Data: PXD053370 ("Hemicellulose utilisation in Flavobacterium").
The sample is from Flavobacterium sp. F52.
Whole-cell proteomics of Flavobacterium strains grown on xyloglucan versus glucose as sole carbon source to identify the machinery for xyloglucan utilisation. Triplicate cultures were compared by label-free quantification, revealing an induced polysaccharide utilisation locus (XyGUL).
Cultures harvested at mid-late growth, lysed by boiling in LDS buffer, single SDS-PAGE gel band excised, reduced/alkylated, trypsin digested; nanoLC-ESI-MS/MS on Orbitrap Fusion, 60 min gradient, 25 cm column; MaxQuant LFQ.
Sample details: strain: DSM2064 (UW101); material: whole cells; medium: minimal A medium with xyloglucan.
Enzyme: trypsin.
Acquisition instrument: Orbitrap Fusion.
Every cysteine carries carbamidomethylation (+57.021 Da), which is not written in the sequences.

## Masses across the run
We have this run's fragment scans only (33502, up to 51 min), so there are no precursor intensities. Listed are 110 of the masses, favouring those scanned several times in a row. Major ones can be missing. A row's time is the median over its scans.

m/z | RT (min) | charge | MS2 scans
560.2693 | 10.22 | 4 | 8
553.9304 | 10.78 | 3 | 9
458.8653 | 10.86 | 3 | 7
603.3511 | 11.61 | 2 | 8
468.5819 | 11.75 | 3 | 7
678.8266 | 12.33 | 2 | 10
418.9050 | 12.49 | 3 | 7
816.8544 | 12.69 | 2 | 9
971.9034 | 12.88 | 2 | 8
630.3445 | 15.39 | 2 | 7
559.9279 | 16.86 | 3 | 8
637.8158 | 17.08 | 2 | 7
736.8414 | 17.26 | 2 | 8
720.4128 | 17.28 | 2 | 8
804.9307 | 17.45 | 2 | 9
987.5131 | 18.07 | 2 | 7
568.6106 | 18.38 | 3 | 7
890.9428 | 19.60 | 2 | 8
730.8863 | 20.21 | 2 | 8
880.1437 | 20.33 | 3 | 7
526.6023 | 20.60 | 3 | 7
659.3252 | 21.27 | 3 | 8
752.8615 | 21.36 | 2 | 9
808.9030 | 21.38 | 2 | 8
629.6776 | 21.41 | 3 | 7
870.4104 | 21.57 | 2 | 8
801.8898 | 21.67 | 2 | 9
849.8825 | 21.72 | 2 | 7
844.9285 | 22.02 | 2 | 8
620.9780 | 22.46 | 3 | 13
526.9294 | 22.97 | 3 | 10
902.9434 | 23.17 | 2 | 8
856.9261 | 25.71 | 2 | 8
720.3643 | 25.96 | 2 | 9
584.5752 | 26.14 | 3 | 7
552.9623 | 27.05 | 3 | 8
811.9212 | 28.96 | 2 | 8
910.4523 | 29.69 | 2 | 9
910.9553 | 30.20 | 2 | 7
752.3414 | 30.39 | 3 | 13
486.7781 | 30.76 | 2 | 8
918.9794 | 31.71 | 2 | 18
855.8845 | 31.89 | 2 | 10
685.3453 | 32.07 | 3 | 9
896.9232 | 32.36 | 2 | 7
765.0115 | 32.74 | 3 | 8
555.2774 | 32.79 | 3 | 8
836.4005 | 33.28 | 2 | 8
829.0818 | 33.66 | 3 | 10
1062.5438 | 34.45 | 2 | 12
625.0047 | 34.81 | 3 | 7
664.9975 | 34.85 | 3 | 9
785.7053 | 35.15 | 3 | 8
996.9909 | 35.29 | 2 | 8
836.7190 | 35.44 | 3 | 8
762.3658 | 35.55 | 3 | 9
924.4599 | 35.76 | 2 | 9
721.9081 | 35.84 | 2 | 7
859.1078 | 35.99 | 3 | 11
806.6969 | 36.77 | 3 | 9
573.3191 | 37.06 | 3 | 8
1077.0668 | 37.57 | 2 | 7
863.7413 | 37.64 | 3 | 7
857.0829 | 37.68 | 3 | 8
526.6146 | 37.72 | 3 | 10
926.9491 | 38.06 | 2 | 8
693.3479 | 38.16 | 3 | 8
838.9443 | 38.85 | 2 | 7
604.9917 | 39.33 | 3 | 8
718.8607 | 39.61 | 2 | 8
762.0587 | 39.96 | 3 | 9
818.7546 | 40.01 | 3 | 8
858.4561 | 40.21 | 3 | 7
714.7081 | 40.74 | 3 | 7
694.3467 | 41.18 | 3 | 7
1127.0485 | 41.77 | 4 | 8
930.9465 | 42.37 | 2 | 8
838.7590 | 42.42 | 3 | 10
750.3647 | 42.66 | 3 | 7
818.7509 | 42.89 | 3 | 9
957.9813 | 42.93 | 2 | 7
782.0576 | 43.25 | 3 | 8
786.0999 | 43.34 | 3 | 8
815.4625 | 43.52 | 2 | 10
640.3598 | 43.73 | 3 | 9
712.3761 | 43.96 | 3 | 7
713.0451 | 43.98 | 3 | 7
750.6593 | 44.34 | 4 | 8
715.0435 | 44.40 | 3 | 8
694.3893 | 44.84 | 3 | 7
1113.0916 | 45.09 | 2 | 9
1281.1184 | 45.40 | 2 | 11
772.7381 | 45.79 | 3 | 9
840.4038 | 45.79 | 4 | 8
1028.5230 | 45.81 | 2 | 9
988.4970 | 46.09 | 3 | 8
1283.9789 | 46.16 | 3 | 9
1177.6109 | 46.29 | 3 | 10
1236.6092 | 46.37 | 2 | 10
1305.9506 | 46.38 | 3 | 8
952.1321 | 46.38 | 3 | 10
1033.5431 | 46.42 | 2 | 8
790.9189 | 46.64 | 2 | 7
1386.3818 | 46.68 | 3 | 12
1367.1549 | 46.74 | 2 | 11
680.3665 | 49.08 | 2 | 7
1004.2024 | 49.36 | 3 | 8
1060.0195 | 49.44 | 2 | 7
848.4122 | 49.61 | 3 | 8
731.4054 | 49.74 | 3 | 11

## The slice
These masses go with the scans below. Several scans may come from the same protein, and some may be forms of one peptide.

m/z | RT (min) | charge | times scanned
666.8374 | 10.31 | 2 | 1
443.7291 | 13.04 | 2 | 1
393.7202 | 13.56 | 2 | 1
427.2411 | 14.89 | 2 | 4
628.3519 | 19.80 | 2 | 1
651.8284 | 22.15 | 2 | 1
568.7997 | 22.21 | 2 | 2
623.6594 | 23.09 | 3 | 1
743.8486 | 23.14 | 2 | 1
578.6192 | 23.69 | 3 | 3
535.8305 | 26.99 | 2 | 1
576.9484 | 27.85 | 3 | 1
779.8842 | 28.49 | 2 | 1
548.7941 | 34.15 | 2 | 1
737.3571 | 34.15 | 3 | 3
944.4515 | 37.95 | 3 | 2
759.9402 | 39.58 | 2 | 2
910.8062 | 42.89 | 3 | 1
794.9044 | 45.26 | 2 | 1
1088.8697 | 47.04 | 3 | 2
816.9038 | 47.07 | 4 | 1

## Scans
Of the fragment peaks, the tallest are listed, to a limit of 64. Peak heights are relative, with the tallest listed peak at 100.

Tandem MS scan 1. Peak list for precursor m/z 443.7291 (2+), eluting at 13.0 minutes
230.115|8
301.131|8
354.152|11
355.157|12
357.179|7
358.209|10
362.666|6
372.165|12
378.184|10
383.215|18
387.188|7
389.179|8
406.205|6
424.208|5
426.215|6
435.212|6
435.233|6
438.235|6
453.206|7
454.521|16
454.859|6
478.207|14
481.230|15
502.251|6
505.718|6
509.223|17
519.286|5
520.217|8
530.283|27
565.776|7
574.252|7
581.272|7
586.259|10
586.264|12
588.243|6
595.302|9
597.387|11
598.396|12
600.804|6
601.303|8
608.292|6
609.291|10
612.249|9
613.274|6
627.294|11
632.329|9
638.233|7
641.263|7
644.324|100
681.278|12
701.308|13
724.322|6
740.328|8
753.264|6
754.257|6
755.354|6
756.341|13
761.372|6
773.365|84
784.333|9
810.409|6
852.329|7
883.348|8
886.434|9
Suggested sequence: IENFAHR
Chance of being right: 0.95
Interpreted peaks: 383.215: y3, 530.283: y4, 644.324: y5, 773.365: y6, 387.188: y6^2, 357.179: b3, 627.294: y5-17, 755.354: y6-18, 756.341: y6-17, 378.184: y6-18^2, 435.212: p-17^2

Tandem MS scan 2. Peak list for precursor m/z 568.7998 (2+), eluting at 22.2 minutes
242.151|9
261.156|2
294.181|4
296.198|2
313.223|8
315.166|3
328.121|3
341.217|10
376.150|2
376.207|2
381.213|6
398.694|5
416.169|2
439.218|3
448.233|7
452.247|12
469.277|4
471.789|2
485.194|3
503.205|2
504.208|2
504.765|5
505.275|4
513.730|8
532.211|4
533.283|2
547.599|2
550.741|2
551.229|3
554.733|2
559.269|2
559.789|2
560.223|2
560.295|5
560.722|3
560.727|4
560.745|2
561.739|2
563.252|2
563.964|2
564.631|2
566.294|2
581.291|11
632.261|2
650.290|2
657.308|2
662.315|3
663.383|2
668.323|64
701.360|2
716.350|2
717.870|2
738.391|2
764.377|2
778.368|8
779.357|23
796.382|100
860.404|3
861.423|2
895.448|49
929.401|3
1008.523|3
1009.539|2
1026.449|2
Suggested sequence: AGLVQSEASFK
Chance of being right: 0.99
Interpreted peaks: 294.181: y2, 381.213: y3, 452.247: y4, 581.291: y5, 668.323: y6, 796.382: y7, 398.694: y7^2, 895.448: y8, 448.233: y8^2, 1008.523: y9, 504.765: y9^2, 533.283: y10^2, 242.151: b3, 341.217: b4, 469.277: b5, 778.368: y7-18, 779.357: y7-17, 439.218: y8-18^2, 313.223: a4, 559.789: p-18^2, 315.166: VQS internal

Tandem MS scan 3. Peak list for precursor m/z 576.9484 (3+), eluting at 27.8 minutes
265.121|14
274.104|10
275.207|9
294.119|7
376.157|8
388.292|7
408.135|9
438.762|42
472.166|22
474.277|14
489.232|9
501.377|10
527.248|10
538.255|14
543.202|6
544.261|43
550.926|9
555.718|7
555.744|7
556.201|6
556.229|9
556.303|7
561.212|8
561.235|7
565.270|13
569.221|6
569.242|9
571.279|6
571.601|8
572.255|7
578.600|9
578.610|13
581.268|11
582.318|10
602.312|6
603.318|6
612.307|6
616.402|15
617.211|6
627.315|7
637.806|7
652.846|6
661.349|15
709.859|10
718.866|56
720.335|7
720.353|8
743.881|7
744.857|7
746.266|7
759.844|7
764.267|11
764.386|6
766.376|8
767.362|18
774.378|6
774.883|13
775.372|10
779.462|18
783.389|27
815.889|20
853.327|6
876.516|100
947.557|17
Suggested sequence: YEDGTSEAPYDILKK
Chance of being right: 0.99
From: HTH-type transcriptional regulator Xre (xre_1, A0A1G5K861, Flavobacterium anhuiense)
Interpreted peaks: 275.207: y2, 388.292: y3, 501.377: y4, 616.402: y5, 779.462: y6, 876.516: y7, 438.762: y7^2, 947.557: y8, 474.277: y8^2, 582.318: y10^2, 661.349: y12^2, 718.866: y13^2, 783.389: y14^2, 408.135: b3, 853.327: b8, 652.846: y12-17^2, 709.859: y13-18^2, 774.378: y14-18^2, 774.883: y14-17^2, 764.267: b7-18, 265.121: a2, 571.279: p-17^3, 274.104: DGT internal, 489.232: PYDI internal

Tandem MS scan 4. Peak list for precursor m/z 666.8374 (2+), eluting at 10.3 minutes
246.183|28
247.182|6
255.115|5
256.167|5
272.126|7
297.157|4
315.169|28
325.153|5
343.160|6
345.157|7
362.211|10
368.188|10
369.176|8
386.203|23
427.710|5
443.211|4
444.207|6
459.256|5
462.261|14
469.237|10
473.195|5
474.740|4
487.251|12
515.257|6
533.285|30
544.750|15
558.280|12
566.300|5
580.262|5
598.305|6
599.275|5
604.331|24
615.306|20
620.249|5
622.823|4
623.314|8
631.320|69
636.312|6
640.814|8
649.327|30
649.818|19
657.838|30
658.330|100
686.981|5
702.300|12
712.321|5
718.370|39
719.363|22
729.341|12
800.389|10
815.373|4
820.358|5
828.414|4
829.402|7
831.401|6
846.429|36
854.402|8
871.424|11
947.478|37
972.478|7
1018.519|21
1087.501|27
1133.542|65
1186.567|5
Suggested sequence: AKDATQNAATDVK
Chance of being right: 0.99
Interpreted peaks: 246.183: y2, 462.261: y4, 533.285: y5, 604.331: y6, 718.370: y7, 846.429: y8, 947.478: y9, 1018.519: y10, 1133.542: y11, 631.320: y12^2, 315.169: b3, 386.203: b4, 487.251: b5, 615.306: b6, 729.341: b7, 800.389: b8, 871.424: b9, 972.478: b10, 1087.501: b11, 1186.567: b12, 828.414: y8-18, 829.402: y8-17, 297.157: b3-18, 368.188: b4-18, 369.176: b4-17, 469.237: b5-18, 712.321: b7-17, 854.402: b9-17, 427.710: b9-17^2, 459.256: a5, 657.838: p-18^2, 658.330: p-17^2

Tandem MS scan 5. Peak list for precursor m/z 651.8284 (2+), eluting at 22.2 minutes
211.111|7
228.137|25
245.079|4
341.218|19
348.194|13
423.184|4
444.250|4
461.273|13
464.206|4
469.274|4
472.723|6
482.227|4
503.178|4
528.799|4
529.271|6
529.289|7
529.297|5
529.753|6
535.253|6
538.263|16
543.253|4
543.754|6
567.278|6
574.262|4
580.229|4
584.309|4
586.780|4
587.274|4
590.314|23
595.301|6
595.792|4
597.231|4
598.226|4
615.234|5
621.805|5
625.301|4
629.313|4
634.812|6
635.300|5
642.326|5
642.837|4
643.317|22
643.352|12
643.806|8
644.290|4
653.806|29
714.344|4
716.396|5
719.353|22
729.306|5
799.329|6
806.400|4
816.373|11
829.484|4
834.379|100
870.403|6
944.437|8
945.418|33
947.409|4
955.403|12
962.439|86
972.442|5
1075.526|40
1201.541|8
Suggested sequence: LNIQDEELNSK
Chance of being right: 0.99
Interpreted peaks: 348.194: y3, 461.273: y4, 590.314: y5, 719.353: y6, 834.379: y7, 962.439: y8, 1075.526: y9, 538.263: y9^2, 228.137: b2, 341.218: b3, 469.274: b4, 584.309: b5, 444.250: y4-17, 816.373: y7-18, 944.437: y8-18, 945.418: y8-17, 472.723: y8-18^2, 529.271: y9-18^2, 529.753: y9-17^2, 586.780: y10-17^2, 211.111: b2-17, 567.278: b5-17, 642.837: p-18^2, 643.317: p-17^2, 245.079: DE internal

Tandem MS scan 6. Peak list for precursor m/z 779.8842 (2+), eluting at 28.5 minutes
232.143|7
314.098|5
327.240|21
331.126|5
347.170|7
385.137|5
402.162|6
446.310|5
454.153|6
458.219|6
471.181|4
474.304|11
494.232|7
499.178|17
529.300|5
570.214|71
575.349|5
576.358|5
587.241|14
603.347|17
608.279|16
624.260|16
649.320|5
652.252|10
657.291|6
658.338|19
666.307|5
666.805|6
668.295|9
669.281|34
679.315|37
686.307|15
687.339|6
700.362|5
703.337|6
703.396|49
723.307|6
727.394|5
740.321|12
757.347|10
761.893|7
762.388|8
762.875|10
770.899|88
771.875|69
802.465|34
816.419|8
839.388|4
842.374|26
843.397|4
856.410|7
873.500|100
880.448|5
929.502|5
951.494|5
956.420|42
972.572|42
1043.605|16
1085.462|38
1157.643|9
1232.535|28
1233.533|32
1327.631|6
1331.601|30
Suggested sequence: KVVFENYANFDGR
Chance of being right: 0.99
Interpreted peaks: 232.143: y2, 347.170: y3, 494.232: y4, 608.279: y5, 679.315: y6, 842.374: y7, 956.420: y8, 1085.462: y9, 1232.535: y10, 1331.601: y11, 666.307: y11^2, 327.240: b3, 474.304: b4, 603.347: b5, 880.448: b7, 951.494: b8, 1327.631: b11, 657.291: y11-18^2, 700.362: b6-17, 446.310: a4, 666.805: y11^2+i, 1233.533: y10+i

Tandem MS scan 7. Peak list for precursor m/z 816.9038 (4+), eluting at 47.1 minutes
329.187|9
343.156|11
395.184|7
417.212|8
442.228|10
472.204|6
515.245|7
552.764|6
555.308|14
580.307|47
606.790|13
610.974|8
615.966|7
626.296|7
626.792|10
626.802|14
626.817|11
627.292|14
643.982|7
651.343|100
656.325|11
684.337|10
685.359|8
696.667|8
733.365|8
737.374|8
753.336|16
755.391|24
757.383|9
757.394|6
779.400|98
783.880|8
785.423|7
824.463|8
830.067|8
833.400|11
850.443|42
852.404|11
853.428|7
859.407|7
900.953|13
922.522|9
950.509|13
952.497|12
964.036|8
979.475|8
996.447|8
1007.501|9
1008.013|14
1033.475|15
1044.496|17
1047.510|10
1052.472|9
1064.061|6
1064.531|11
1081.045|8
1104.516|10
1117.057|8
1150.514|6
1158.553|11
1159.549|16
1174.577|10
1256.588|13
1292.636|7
Suggested sequence: LVDGGLEAYDAFNVVQHQMIDVAQAYLER
Chance of being right: 0.99
Interpreted peaks: 580.307: y4, 651.343: y5, 779.400: y6, 850.443: y7, 1064.531: y9, 900.953: y15^2, 1007.501: y17^2, 1081.045: y18^2, 442.228: b5, 555.308: b6, 755.391: b8, 1033.475: b10, 1104.516: b11, 1044.496: b19^2, 1158.553: b21^2, 417.212: y7-17^2, 1047.510: y9-17, 737.374: b8-18

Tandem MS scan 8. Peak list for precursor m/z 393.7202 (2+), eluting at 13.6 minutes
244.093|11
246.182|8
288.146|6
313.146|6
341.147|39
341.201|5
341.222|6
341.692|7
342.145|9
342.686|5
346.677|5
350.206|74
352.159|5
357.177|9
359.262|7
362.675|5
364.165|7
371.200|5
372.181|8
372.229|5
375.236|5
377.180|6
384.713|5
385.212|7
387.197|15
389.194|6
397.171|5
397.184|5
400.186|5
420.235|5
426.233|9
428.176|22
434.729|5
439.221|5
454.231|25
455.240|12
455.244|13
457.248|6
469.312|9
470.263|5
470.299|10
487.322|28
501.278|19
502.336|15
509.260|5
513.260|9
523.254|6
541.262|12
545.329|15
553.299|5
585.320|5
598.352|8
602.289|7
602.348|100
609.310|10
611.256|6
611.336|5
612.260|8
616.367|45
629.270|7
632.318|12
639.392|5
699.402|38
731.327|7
Suggested sequence: SPDQIVK
Chance of being right: 0.99
Interpreted peaks: 246.182: y2, 359.262: y3, 487.322: y4, 602.348: y5, 699.402: y6, 350.206: y6^2, 428.176: b4, 541.262: b5, 469.312: y4-18, 470.299: y4-17, 585.320: y5-17, 341.201: y6-18^2, 341.692: y6-17^2, 523.254: b5-18, 384.713: p-18^2, 385.212: p-17^2, 244.093: DQ internal, 341.147: PDQ internal, 357.177: DQI internal, 454.231: PDQI internal, 553.299: PDQIV internal

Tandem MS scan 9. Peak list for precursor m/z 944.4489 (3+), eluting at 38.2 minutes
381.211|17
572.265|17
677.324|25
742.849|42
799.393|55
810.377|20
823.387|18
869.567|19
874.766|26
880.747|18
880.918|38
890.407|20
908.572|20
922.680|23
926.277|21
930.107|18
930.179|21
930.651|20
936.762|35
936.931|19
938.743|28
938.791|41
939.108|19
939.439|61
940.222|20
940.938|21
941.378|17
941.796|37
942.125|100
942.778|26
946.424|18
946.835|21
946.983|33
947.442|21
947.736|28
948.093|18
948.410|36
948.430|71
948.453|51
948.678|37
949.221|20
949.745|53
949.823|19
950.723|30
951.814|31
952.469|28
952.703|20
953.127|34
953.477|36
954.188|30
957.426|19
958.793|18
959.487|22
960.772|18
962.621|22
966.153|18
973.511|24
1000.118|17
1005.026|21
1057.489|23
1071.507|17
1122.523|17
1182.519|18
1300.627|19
Suggested sequence: none found

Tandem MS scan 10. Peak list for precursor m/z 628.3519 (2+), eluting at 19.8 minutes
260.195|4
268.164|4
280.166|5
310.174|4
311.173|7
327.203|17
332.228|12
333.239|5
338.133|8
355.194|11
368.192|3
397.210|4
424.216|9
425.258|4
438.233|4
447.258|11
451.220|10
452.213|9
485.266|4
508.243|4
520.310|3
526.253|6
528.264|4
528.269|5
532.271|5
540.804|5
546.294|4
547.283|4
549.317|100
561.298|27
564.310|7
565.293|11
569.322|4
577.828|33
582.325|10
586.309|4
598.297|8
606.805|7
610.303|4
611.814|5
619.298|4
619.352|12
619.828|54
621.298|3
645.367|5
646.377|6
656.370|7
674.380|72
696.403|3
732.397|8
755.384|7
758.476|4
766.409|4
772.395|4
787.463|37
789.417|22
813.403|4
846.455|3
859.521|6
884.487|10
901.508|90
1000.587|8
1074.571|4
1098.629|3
Suggested sequence: TGPVNILNDGKK
Chance of being right: 0.99
Interpreted peaks: 332.228: y3, 447.258: y4, 561.298: y5, 674.380: y6, 787.463: y7, 901.508: y8, 1000.587: y9, 549.317: y10^2, 577.828: y11^2, 355.194: b4, 582.325: b6, 656.370: y6-18, 884.487: y8-17, 540.804: y10-17^2, 569.322: y11-17^2, 452.213: b5-17, 564.310: b6-18, 565.293: b6-17, 546.294: b11-18^2, 327.203: a4, 619.352: p-18^2, 311.173: PVN internal, 368.192: GPVN internal

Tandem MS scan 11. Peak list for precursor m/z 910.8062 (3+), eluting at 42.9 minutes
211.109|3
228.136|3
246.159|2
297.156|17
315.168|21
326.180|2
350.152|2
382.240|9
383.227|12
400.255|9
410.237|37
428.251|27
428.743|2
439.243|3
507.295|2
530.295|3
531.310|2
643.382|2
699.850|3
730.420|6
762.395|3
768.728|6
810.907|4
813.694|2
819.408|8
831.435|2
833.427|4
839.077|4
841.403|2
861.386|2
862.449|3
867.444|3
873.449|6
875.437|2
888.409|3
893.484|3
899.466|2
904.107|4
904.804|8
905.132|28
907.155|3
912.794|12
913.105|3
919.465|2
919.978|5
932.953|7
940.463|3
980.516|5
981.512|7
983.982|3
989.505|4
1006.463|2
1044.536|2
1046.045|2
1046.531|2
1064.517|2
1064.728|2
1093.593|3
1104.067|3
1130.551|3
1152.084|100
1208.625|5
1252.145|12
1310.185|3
Suggested sequence: INSIPDLIYDHNEILSYSIQNLR
Chance of being right: 0.99
Interpreted peaks: 530.295: y4, 643.382: y5, 730.420: y6, 893.484: y7, 980.516: y8, 1093.593: y9, 932.953: y15^2, 989.505: y16^2, 1046.045: y17^2, 1152.084: y19^2, 1208.625: y20^2, 1252.145: y21^2, 228.136: b2, 315.168: b3, 428.251: b4, 819.408: b14^2, 919.465: b16^2, 1044.536: b18^2, 211.109: b2-17, 297.156: b3-18, 410.237: b4-18, 507.295: b5-18, 810.907: b14-17^2, 867.444: b15-17^2, 400.255: a4, 904.804: p-18^3, 905.132: p-17^3

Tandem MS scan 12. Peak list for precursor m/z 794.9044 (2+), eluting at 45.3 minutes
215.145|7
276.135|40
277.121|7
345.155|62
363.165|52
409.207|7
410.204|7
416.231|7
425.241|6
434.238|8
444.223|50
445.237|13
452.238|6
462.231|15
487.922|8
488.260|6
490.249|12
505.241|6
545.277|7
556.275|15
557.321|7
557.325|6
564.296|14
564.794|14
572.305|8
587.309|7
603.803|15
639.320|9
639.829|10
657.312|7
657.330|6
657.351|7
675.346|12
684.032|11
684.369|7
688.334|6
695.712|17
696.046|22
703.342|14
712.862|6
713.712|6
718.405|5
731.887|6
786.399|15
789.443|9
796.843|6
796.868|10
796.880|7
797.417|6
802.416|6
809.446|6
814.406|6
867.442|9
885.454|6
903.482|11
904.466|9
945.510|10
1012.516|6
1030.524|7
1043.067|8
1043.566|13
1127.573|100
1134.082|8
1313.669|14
Suggested sequence: FQSVPDLVFFFDK
Chance of being right: 0.99
Interpreted peaks: 409.207: y3, 556.275: y4, 703.342: y5, 802.416: y6, 1030.524: y8, 1127.573: y9, 564.296: y9^2, 1313.669: y11, 657.351: y11^2, 276.135: b2, 363.165: b3, 462.231: b4, 1012.516: y8-18, 712.862: y12-17^2, 345.155: b3-18, 444.223: b4-18, 434.238: a4, 786.399: p-17^2, 425.241: VPDL internal, 572.305: PDLVF internal, 564.794: y9^2+i

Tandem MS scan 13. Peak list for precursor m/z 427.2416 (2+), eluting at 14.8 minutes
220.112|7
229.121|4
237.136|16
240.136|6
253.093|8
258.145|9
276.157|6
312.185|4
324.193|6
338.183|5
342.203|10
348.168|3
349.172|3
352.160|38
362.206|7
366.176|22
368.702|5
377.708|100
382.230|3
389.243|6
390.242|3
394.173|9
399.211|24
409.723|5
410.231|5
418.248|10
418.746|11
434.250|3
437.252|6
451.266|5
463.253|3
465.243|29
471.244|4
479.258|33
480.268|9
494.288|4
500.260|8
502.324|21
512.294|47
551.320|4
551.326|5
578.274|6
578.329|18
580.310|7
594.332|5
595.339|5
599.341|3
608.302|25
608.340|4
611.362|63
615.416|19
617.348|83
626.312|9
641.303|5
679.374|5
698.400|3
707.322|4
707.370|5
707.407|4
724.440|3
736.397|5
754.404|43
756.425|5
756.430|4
Suggested sequence: VHDLLEK
Chance of being right: 0.99
Interpreted peaks: 276.157: y2, 389.243: y3, 502.324: y4, 617.348: y5, 754.404: y6, 377.708: y6^2, 237.136: b2, 352.160: b3, 465.243: b4, 578.329: b5, 707.370: b6, 258.145: y2-18, 599.341: y5-18, 736.397: y6-18, 368.702: y6-18^2, 437.252: a4, 679.374: a6, 253.093: HD internal, 342.203: DLL internal, 366.176: HDL internal, 471.244: DLLE internal, 479.258: HDLL internal

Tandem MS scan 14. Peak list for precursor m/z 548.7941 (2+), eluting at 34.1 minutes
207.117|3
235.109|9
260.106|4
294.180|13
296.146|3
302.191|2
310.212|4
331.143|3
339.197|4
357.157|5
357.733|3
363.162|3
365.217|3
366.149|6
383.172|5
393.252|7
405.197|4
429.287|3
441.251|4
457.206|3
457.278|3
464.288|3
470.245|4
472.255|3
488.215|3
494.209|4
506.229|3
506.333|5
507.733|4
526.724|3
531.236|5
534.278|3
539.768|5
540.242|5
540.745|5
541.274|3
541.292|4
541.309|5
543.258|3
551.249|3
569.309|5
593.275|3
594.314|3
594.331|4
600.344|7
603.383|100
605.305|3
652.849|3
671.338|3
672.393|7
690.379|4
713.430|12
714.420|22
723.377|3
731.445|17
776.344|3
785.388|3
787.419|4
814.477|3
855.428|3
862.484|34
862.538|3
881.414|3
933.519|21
Suggested sequence: YAMQPLVFK
Chance of being right: 0.99
From: C-terminal processing protease CtpA/Prc, contains a PDZ domain (prc_3, A0AAC9D0W5, Flavobacterium anhuiense)
Interpreted peaks: 294.180: y2, 393.252: y3, 506.333: y4, 603.383: y5, 302.191: y5^2, 731.445: y6, 862.484: y7, 933.519: y8, 235.109: b2, 366.149: b3, 494.209: b4, 714.420: y6-17, 785.388: b7-18, 207.117: a2, 260.106: MQ internal, 310.212: PLV internal, 331.143: AMQ internal, 357.157: MQP internal, 457.278: PLVF internal, 470.245: MQPL internal

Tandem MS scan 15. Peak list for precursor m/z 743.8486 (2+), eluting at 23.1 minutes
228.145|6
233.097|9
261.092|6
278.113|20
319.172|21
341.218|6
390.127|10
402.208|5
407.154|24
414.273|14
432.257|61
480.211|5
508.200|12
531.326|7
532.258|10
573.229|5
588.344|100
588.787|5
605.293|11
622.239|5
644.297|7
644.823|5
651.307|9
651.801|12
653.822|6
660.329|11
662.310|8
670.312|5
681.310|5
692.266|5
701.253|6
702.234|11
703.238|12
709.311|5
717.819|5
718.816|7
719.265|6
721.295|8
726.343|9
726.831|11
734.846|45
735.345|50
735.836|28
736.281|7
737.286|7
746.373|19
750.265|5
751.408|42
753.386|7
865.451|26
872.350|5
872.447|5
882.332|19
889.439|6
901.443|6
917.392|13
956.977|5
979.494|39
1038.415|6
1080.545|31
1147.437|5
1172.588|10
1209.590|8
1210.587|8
Suggested sequence: YNETNNYGVLSGR
Chance of being right: 0.99
Interpreted peaks: 319.172: y3, 432.257: y4, 531.326: y5, 588.344: y6, 751.408: y7, 865.451: y8, 979.494: y9, 1080.545: y10, 1209.590: y11, 605.293: y11^2, 662.310: y12^2, 278.113: b2, 407.154: b3, 508.200: b4, 622.239: b5, 736.281: b6, 532.258: y10-17^2, 261.092: b2-17, 390.127: b3-17, 719.265: b6-17, 882.332: b7-17, 1038.415: b9-17, 480.211: a4, 734.846: p-18^2, 735.345: p-17^2, 1210.587: y11+i

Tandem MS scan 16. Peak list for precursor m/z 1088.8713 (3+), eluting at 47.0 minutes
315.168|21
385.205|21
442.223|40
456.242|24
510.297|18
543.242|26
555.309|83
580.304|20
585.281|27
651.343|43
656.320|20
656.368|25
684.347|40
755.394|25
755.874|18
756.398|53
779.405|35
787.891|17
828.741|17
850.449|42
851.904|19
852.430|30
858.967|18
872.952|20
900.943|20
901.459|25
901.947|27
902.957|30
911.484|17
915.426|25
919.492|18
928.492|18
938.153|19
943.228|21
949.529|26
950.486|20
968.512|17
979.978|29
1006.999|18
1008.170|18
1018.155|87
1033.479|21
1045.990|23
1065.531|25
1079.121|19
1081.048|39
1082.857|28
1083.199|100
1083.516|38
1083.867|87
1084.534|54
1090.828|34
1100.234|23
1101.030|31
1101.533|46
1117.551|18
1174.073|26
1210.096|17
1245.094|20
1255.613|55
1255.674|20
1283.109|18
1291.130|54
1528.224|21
Same neutral mass as scan 7, at another charge and at about the same time. Recurring here: scan 7's b8, b10, y4, y5, y6, y7, y15^2 and y18^2.
Suggested sequence: LVDGGLEAYDAFNVVQHQMIDVAQAYLER
Chance of being right: 0.99
Interpreted peaks: 580.304: y4, 651.343: y5, 779.405: y6, 850.449: y7, 949.529: y8, 900.943: y15^2, 950.486: y16^2, 1081.048: y18^2, 1174.073: y20^2, 1255.613: y21^2, 1291.130: y22^2, 1018.155: y27^3, 385.205: b4, 442.223: b5, 555.309: b6, 684.347: b7, 755.394: b8, 1033.479: b10, 1101.030: b20^2, 1082.857: p-18^3, 1083.199: p-17^3, 1101.533: b20^2+i

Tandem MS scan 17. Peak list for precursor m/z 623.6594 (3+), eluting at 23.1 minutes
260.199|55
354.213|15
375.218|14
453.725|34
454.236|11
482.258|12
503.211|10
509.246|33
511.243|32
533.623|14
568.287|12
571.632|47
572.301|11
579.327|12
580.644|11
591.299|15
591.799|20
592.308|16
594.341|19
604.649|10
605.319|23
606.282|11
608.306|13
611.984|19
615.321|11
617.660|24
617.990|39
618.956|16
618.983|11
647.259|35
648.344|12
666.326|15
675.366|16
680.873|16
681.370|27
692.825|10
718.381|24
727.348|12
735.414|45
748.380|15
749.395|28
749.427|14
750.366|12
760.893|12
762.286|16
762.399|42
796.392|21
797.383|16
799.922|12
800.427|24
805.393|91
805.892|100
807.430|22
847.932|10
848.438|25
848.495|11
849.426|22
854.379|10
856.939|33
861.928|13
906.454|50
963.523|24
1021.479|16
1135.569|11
Suggested sequence: GVNTHLILDGSSGKDDIK
Chance of being right: 0.99
Interpreted peaks: 260.199: y2, 375.218: y3, 675.366: y6, 762.399: y7, 849.426: y8, 906.454: y9, 453.725: y9^2, 1021.479: y10, 511.243: y10^2, 680.873: y13^2, 749.395: y14^2, 799.922: y15^2, 856.939: y16^2, 571.632: y16^3, 604.649: y17^3, 509.246: b5, 735.414: b7, 848.495: b8, 963.523: b9, 482.258: b9^2, 805.393: b16^2, 861.928: b17^2, 615.321: y12-18^2, 847.932: y16-18^2, 848.438: y16-17^2, 718.381: b7-17, 681.370: b14-18^2, 796.392: b16-18^2, 617.660: p-18^3, 617.990: p-17^3, 805.892: b16^2+i

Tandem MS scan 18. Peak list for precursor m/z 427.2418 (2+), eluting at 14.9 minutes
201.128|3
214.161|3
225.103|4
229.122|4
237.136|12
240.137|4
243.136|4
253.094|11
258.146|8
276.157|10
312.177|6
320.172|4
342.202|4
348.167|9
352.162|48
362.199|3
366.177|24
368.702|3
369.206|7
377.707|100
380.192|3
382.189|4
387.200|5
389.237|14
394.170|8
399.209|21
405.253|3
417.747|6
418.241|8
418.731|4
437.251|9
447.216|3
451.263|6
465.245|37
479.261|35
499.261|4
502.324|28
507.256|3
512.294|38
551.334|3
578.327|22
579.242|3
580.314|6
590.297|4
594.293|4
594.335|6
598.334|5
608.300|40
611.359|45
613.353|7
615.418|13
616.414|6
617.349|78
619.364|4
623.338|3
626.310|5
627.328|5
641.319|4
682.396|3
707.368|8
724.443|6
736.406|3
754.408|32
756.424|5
Same precursor as scan 13 and at about the same time. The peaks in common include that scan's b5, b6, y2, y3, y4, y5, y6 and y6^2.
Suggested sequence: VHDLLEK
Chance of being right: 0.99
Interpreted peaks: 276.157: y2, 389.237: y3, 502.324: y4, 617.349: y5, 754.408: y6, 377.707: y6^2, 237.136: b2, 352.162: b3, 465.245: b4, 578.327: b5, 707.368: b6, 258.146: y2-18, 736.406: y6-18, 368.702: y6-18^2, 437.251: a4, 418.241: p-18^2, 418.731: p-17^2, 253.094: HD internal, 342.202: DLL internal, 366.177: HDL internal, 479.261: HDLL internal

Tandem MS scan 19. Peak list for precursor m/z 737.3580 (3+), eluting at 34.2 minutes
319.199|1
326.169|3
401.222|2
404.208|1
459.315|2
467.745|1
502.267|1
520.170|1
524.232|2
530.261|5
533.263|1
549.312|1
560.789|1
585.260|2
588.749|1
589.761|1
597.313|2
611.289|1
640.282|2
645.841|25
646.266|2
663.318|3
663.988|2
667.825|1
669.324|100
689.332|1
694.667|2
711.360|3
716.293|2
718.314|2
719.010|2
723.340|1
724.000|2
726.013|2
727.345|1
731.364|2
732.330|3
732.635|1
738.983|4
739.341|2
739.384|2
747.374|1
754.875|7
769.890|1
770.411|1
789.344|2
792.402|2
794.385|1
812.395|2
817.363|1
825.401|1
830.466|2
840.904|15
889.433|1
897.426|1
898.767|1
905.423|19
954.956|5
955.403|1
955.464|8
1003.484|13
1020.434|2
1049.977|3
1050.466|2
Suggested sequence: GFPVEGDSMPPHEDGSIIIGR
Chance of being right: 0.99
From: HTH-type transcriptional regulator Xre (xre_1, A0A1G5K861, Flavobacterium anhuiense)
Interpreted peaks: 830.466: y8, 597.313: y11^2, 645.841: y12^2, 711.360: y13^2, 754.875: y14^2, 812.395: y15^2, 840.904: y16^2, 905.423: y17^2, 954.956: y18^2, 1003.484: y19^2, 669.324: y19^3, 401.222: b4, 530.261: b5, 789.344: b8, 502.267: a5, 731.364: p-18^3, 326.169: PVE internal, 955.464: y18^2+i

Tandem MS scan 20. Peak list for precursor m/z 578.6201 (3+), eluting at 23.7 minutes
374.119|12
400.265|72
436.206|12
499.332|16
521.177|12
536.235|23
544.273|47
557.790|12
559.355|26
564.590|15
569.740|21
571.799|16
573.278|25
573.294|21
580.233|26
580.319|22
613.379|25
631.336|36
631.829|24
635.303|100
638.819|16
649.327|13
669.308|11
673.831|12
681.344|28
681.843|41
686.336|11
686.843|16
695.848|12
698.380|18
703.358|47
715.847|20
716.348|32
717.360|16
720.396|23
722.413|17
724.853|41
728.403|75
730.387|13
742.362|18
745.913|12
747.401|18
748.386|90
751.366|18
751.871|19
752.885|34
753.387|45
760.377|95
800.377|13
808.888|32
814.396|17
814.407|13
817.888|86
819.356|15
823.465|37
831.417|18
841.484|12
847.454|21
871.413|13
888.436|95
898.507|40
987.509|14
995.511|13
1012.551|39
Suggested sequence: VDASSDFNGIDNVPKR
Chance of being right: 0.99
Interpreted peaks: 400.265: y3, 499.332: y4, 613.379: y5, 728.403: y6, 841.484: y7, 898.507: y8, 1012.551: y9, 580.319: y10^2, 681.344: y12^2, 724.853: y13^2, 760.377: y14^2, 817.888: y15^2, 571.799: y10-17^2, 715.847: y13-18^2, 716.348: y13-17^2, 751.366: y14-18^2, 751.871: y14-17^2, 808.888: y15-18^2, 681.843: y12^2+i

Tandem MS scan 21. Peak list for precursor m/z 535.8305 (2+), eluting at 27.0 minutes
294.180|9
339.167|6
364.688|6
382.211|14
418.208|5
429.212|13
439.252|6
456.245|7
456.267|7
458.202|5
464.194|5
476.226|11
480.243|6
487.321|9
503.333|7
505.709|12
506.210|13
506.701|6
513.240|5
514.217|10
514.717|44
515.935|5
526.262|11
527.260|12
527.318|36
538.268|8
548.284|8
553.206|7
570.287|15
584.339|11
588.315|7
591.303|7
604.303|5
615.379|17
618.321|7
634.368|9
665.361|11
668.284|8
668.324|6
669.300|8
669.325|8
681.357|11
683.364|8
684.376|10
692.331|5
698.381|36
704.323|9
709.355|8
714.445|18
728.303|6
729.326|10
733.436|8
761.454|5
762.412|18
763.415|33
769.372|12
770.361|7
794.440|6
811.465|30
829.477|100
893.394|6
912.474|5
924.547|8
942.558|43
Suggested sequence: KIDVQNLIK
Chance of being right: 0.99
From: HTH-type transcriptional regulator Xre (xre_1, A0A1G5K861, Flavobacterium anhuiense)
Interpreted peaks: 487.321: y4, 615.379: y5, 714.445: y6, 829.477: y7, 942.558: y8, 584.339: b5, 698.381: b6, 811.465: b7, 924.547: b8, 439.252: b4-17, 681.357: b6-17, 794.440: b7-17, 527.318: p-17^2, 456.245: IDVQ internal

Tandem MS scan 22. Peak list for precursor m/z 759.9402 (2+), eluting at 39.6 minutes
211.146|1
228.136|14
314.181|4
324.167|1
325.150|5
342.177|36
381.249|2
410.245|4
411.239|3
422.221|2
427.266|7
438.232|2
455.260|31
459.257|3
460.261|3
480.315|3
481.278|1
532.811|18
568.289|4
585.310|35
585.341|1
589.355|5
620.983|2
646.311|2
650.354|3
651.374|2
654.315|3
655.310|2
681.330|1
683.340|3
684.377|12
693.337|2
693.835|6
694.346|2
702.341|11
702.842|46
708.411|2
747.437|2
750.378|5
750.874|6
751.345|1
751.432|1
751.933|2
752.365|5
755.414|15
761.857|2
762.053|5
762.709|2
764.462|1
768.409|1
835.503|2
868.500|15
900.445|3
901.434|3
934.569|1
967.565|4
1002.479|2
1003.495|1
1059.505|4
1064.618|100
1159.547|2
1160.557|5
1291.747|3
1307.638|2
Suggested sequence: NLNIPVLAVPQNAR
Chance of being right: 0.99
Interpreted peaks: 585.310: y5, 684.377: y6, 755.414: y7, 868.500: y8, 967.565: y9, 1064.618: y10, 532.811: y10^2, 589.355: y11^2, 1291.747: y12, 228.136: b2, 342.177: b3, 455.260: b4, 651.374: b6, 764.462: b7, 835.503: b8, 934.569: b9, 568.289: y5-17, 324.167: b3-18, 325.150: b3-17, 438.232: b4-17, 747.437: b7-17, 314.181: a3, 427.266: a4, 751.432: p-17^2, 381.249: PVLA internal, 480.315: PVLAV internal, 751.933: p-17^2+i

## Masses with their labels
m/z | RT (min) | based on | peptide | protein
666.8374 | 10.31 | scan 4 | AKDATQNAATDVK | -
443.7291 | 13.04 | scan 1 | IENFAHR | -
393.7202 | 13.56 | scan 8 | SPDQIVK | -
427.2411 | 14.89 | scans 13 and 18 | VHDLLEK | -
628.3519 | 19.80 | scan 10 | TGPVNILNDGKK | -
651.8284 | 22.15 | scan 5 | LNIQDEELNSK | -
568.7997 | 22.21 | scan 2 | AGLVQSEASFK | -
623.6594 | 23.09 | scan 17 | GVNTHLILDGSSGKDDIK | -
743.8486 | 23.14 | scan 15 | YNETNNYGVLSGR | -
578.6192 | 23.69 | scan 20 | VDASSDFNGIDNVPKR | -
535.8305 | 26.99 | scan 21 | KIDVQNLIK | HTH-type transcriptional regulator Xre (A0A1G5K861)
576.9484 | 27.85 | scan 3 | YEDGTSEAPYDILKK | HTH-type transcriptional regulator Xre (A0A1G5K861)
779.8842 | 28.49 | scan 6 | KVVFENYANFDGR | -
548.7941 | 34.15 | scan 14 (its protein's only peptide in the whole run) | YAMQPLVFK | C-terminal processing protease CtpA/Prc, contains a PDZ domain (A0AAC9D0W5) (rests on one peptide)
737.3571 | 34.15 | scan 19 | GFPVEGDSMPPHEDGSIIIGR | HTH-type transcriptional regulator Xre (A0A1G5K861)
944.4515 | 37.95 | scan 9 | unassigned | -
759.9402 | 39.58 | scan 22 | NLNIPVLAVPQNAR | -
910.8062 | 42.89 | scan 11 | INSIPDLIYDHNEILSYSIQNLR | -
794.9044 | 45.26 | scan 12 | FQSVPDLVFFFDK | -
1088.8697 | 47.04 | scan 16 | LVDGGLEAYDAFNVVQHQMIDVAQAYLER | -
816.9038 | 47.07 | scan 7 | LVDGGLEAYDAFNVVQHQMIDVAQAYLER | -

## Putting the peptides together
- Scans 3, 19 and 21: 3 peptides of HTH-type transcriptional regulator Xre (xre_1, A0A1G5K861, Flavobacterium anhuiense). These scans cover residues 36-50, 69-77 and 136-156 of its 257 residues.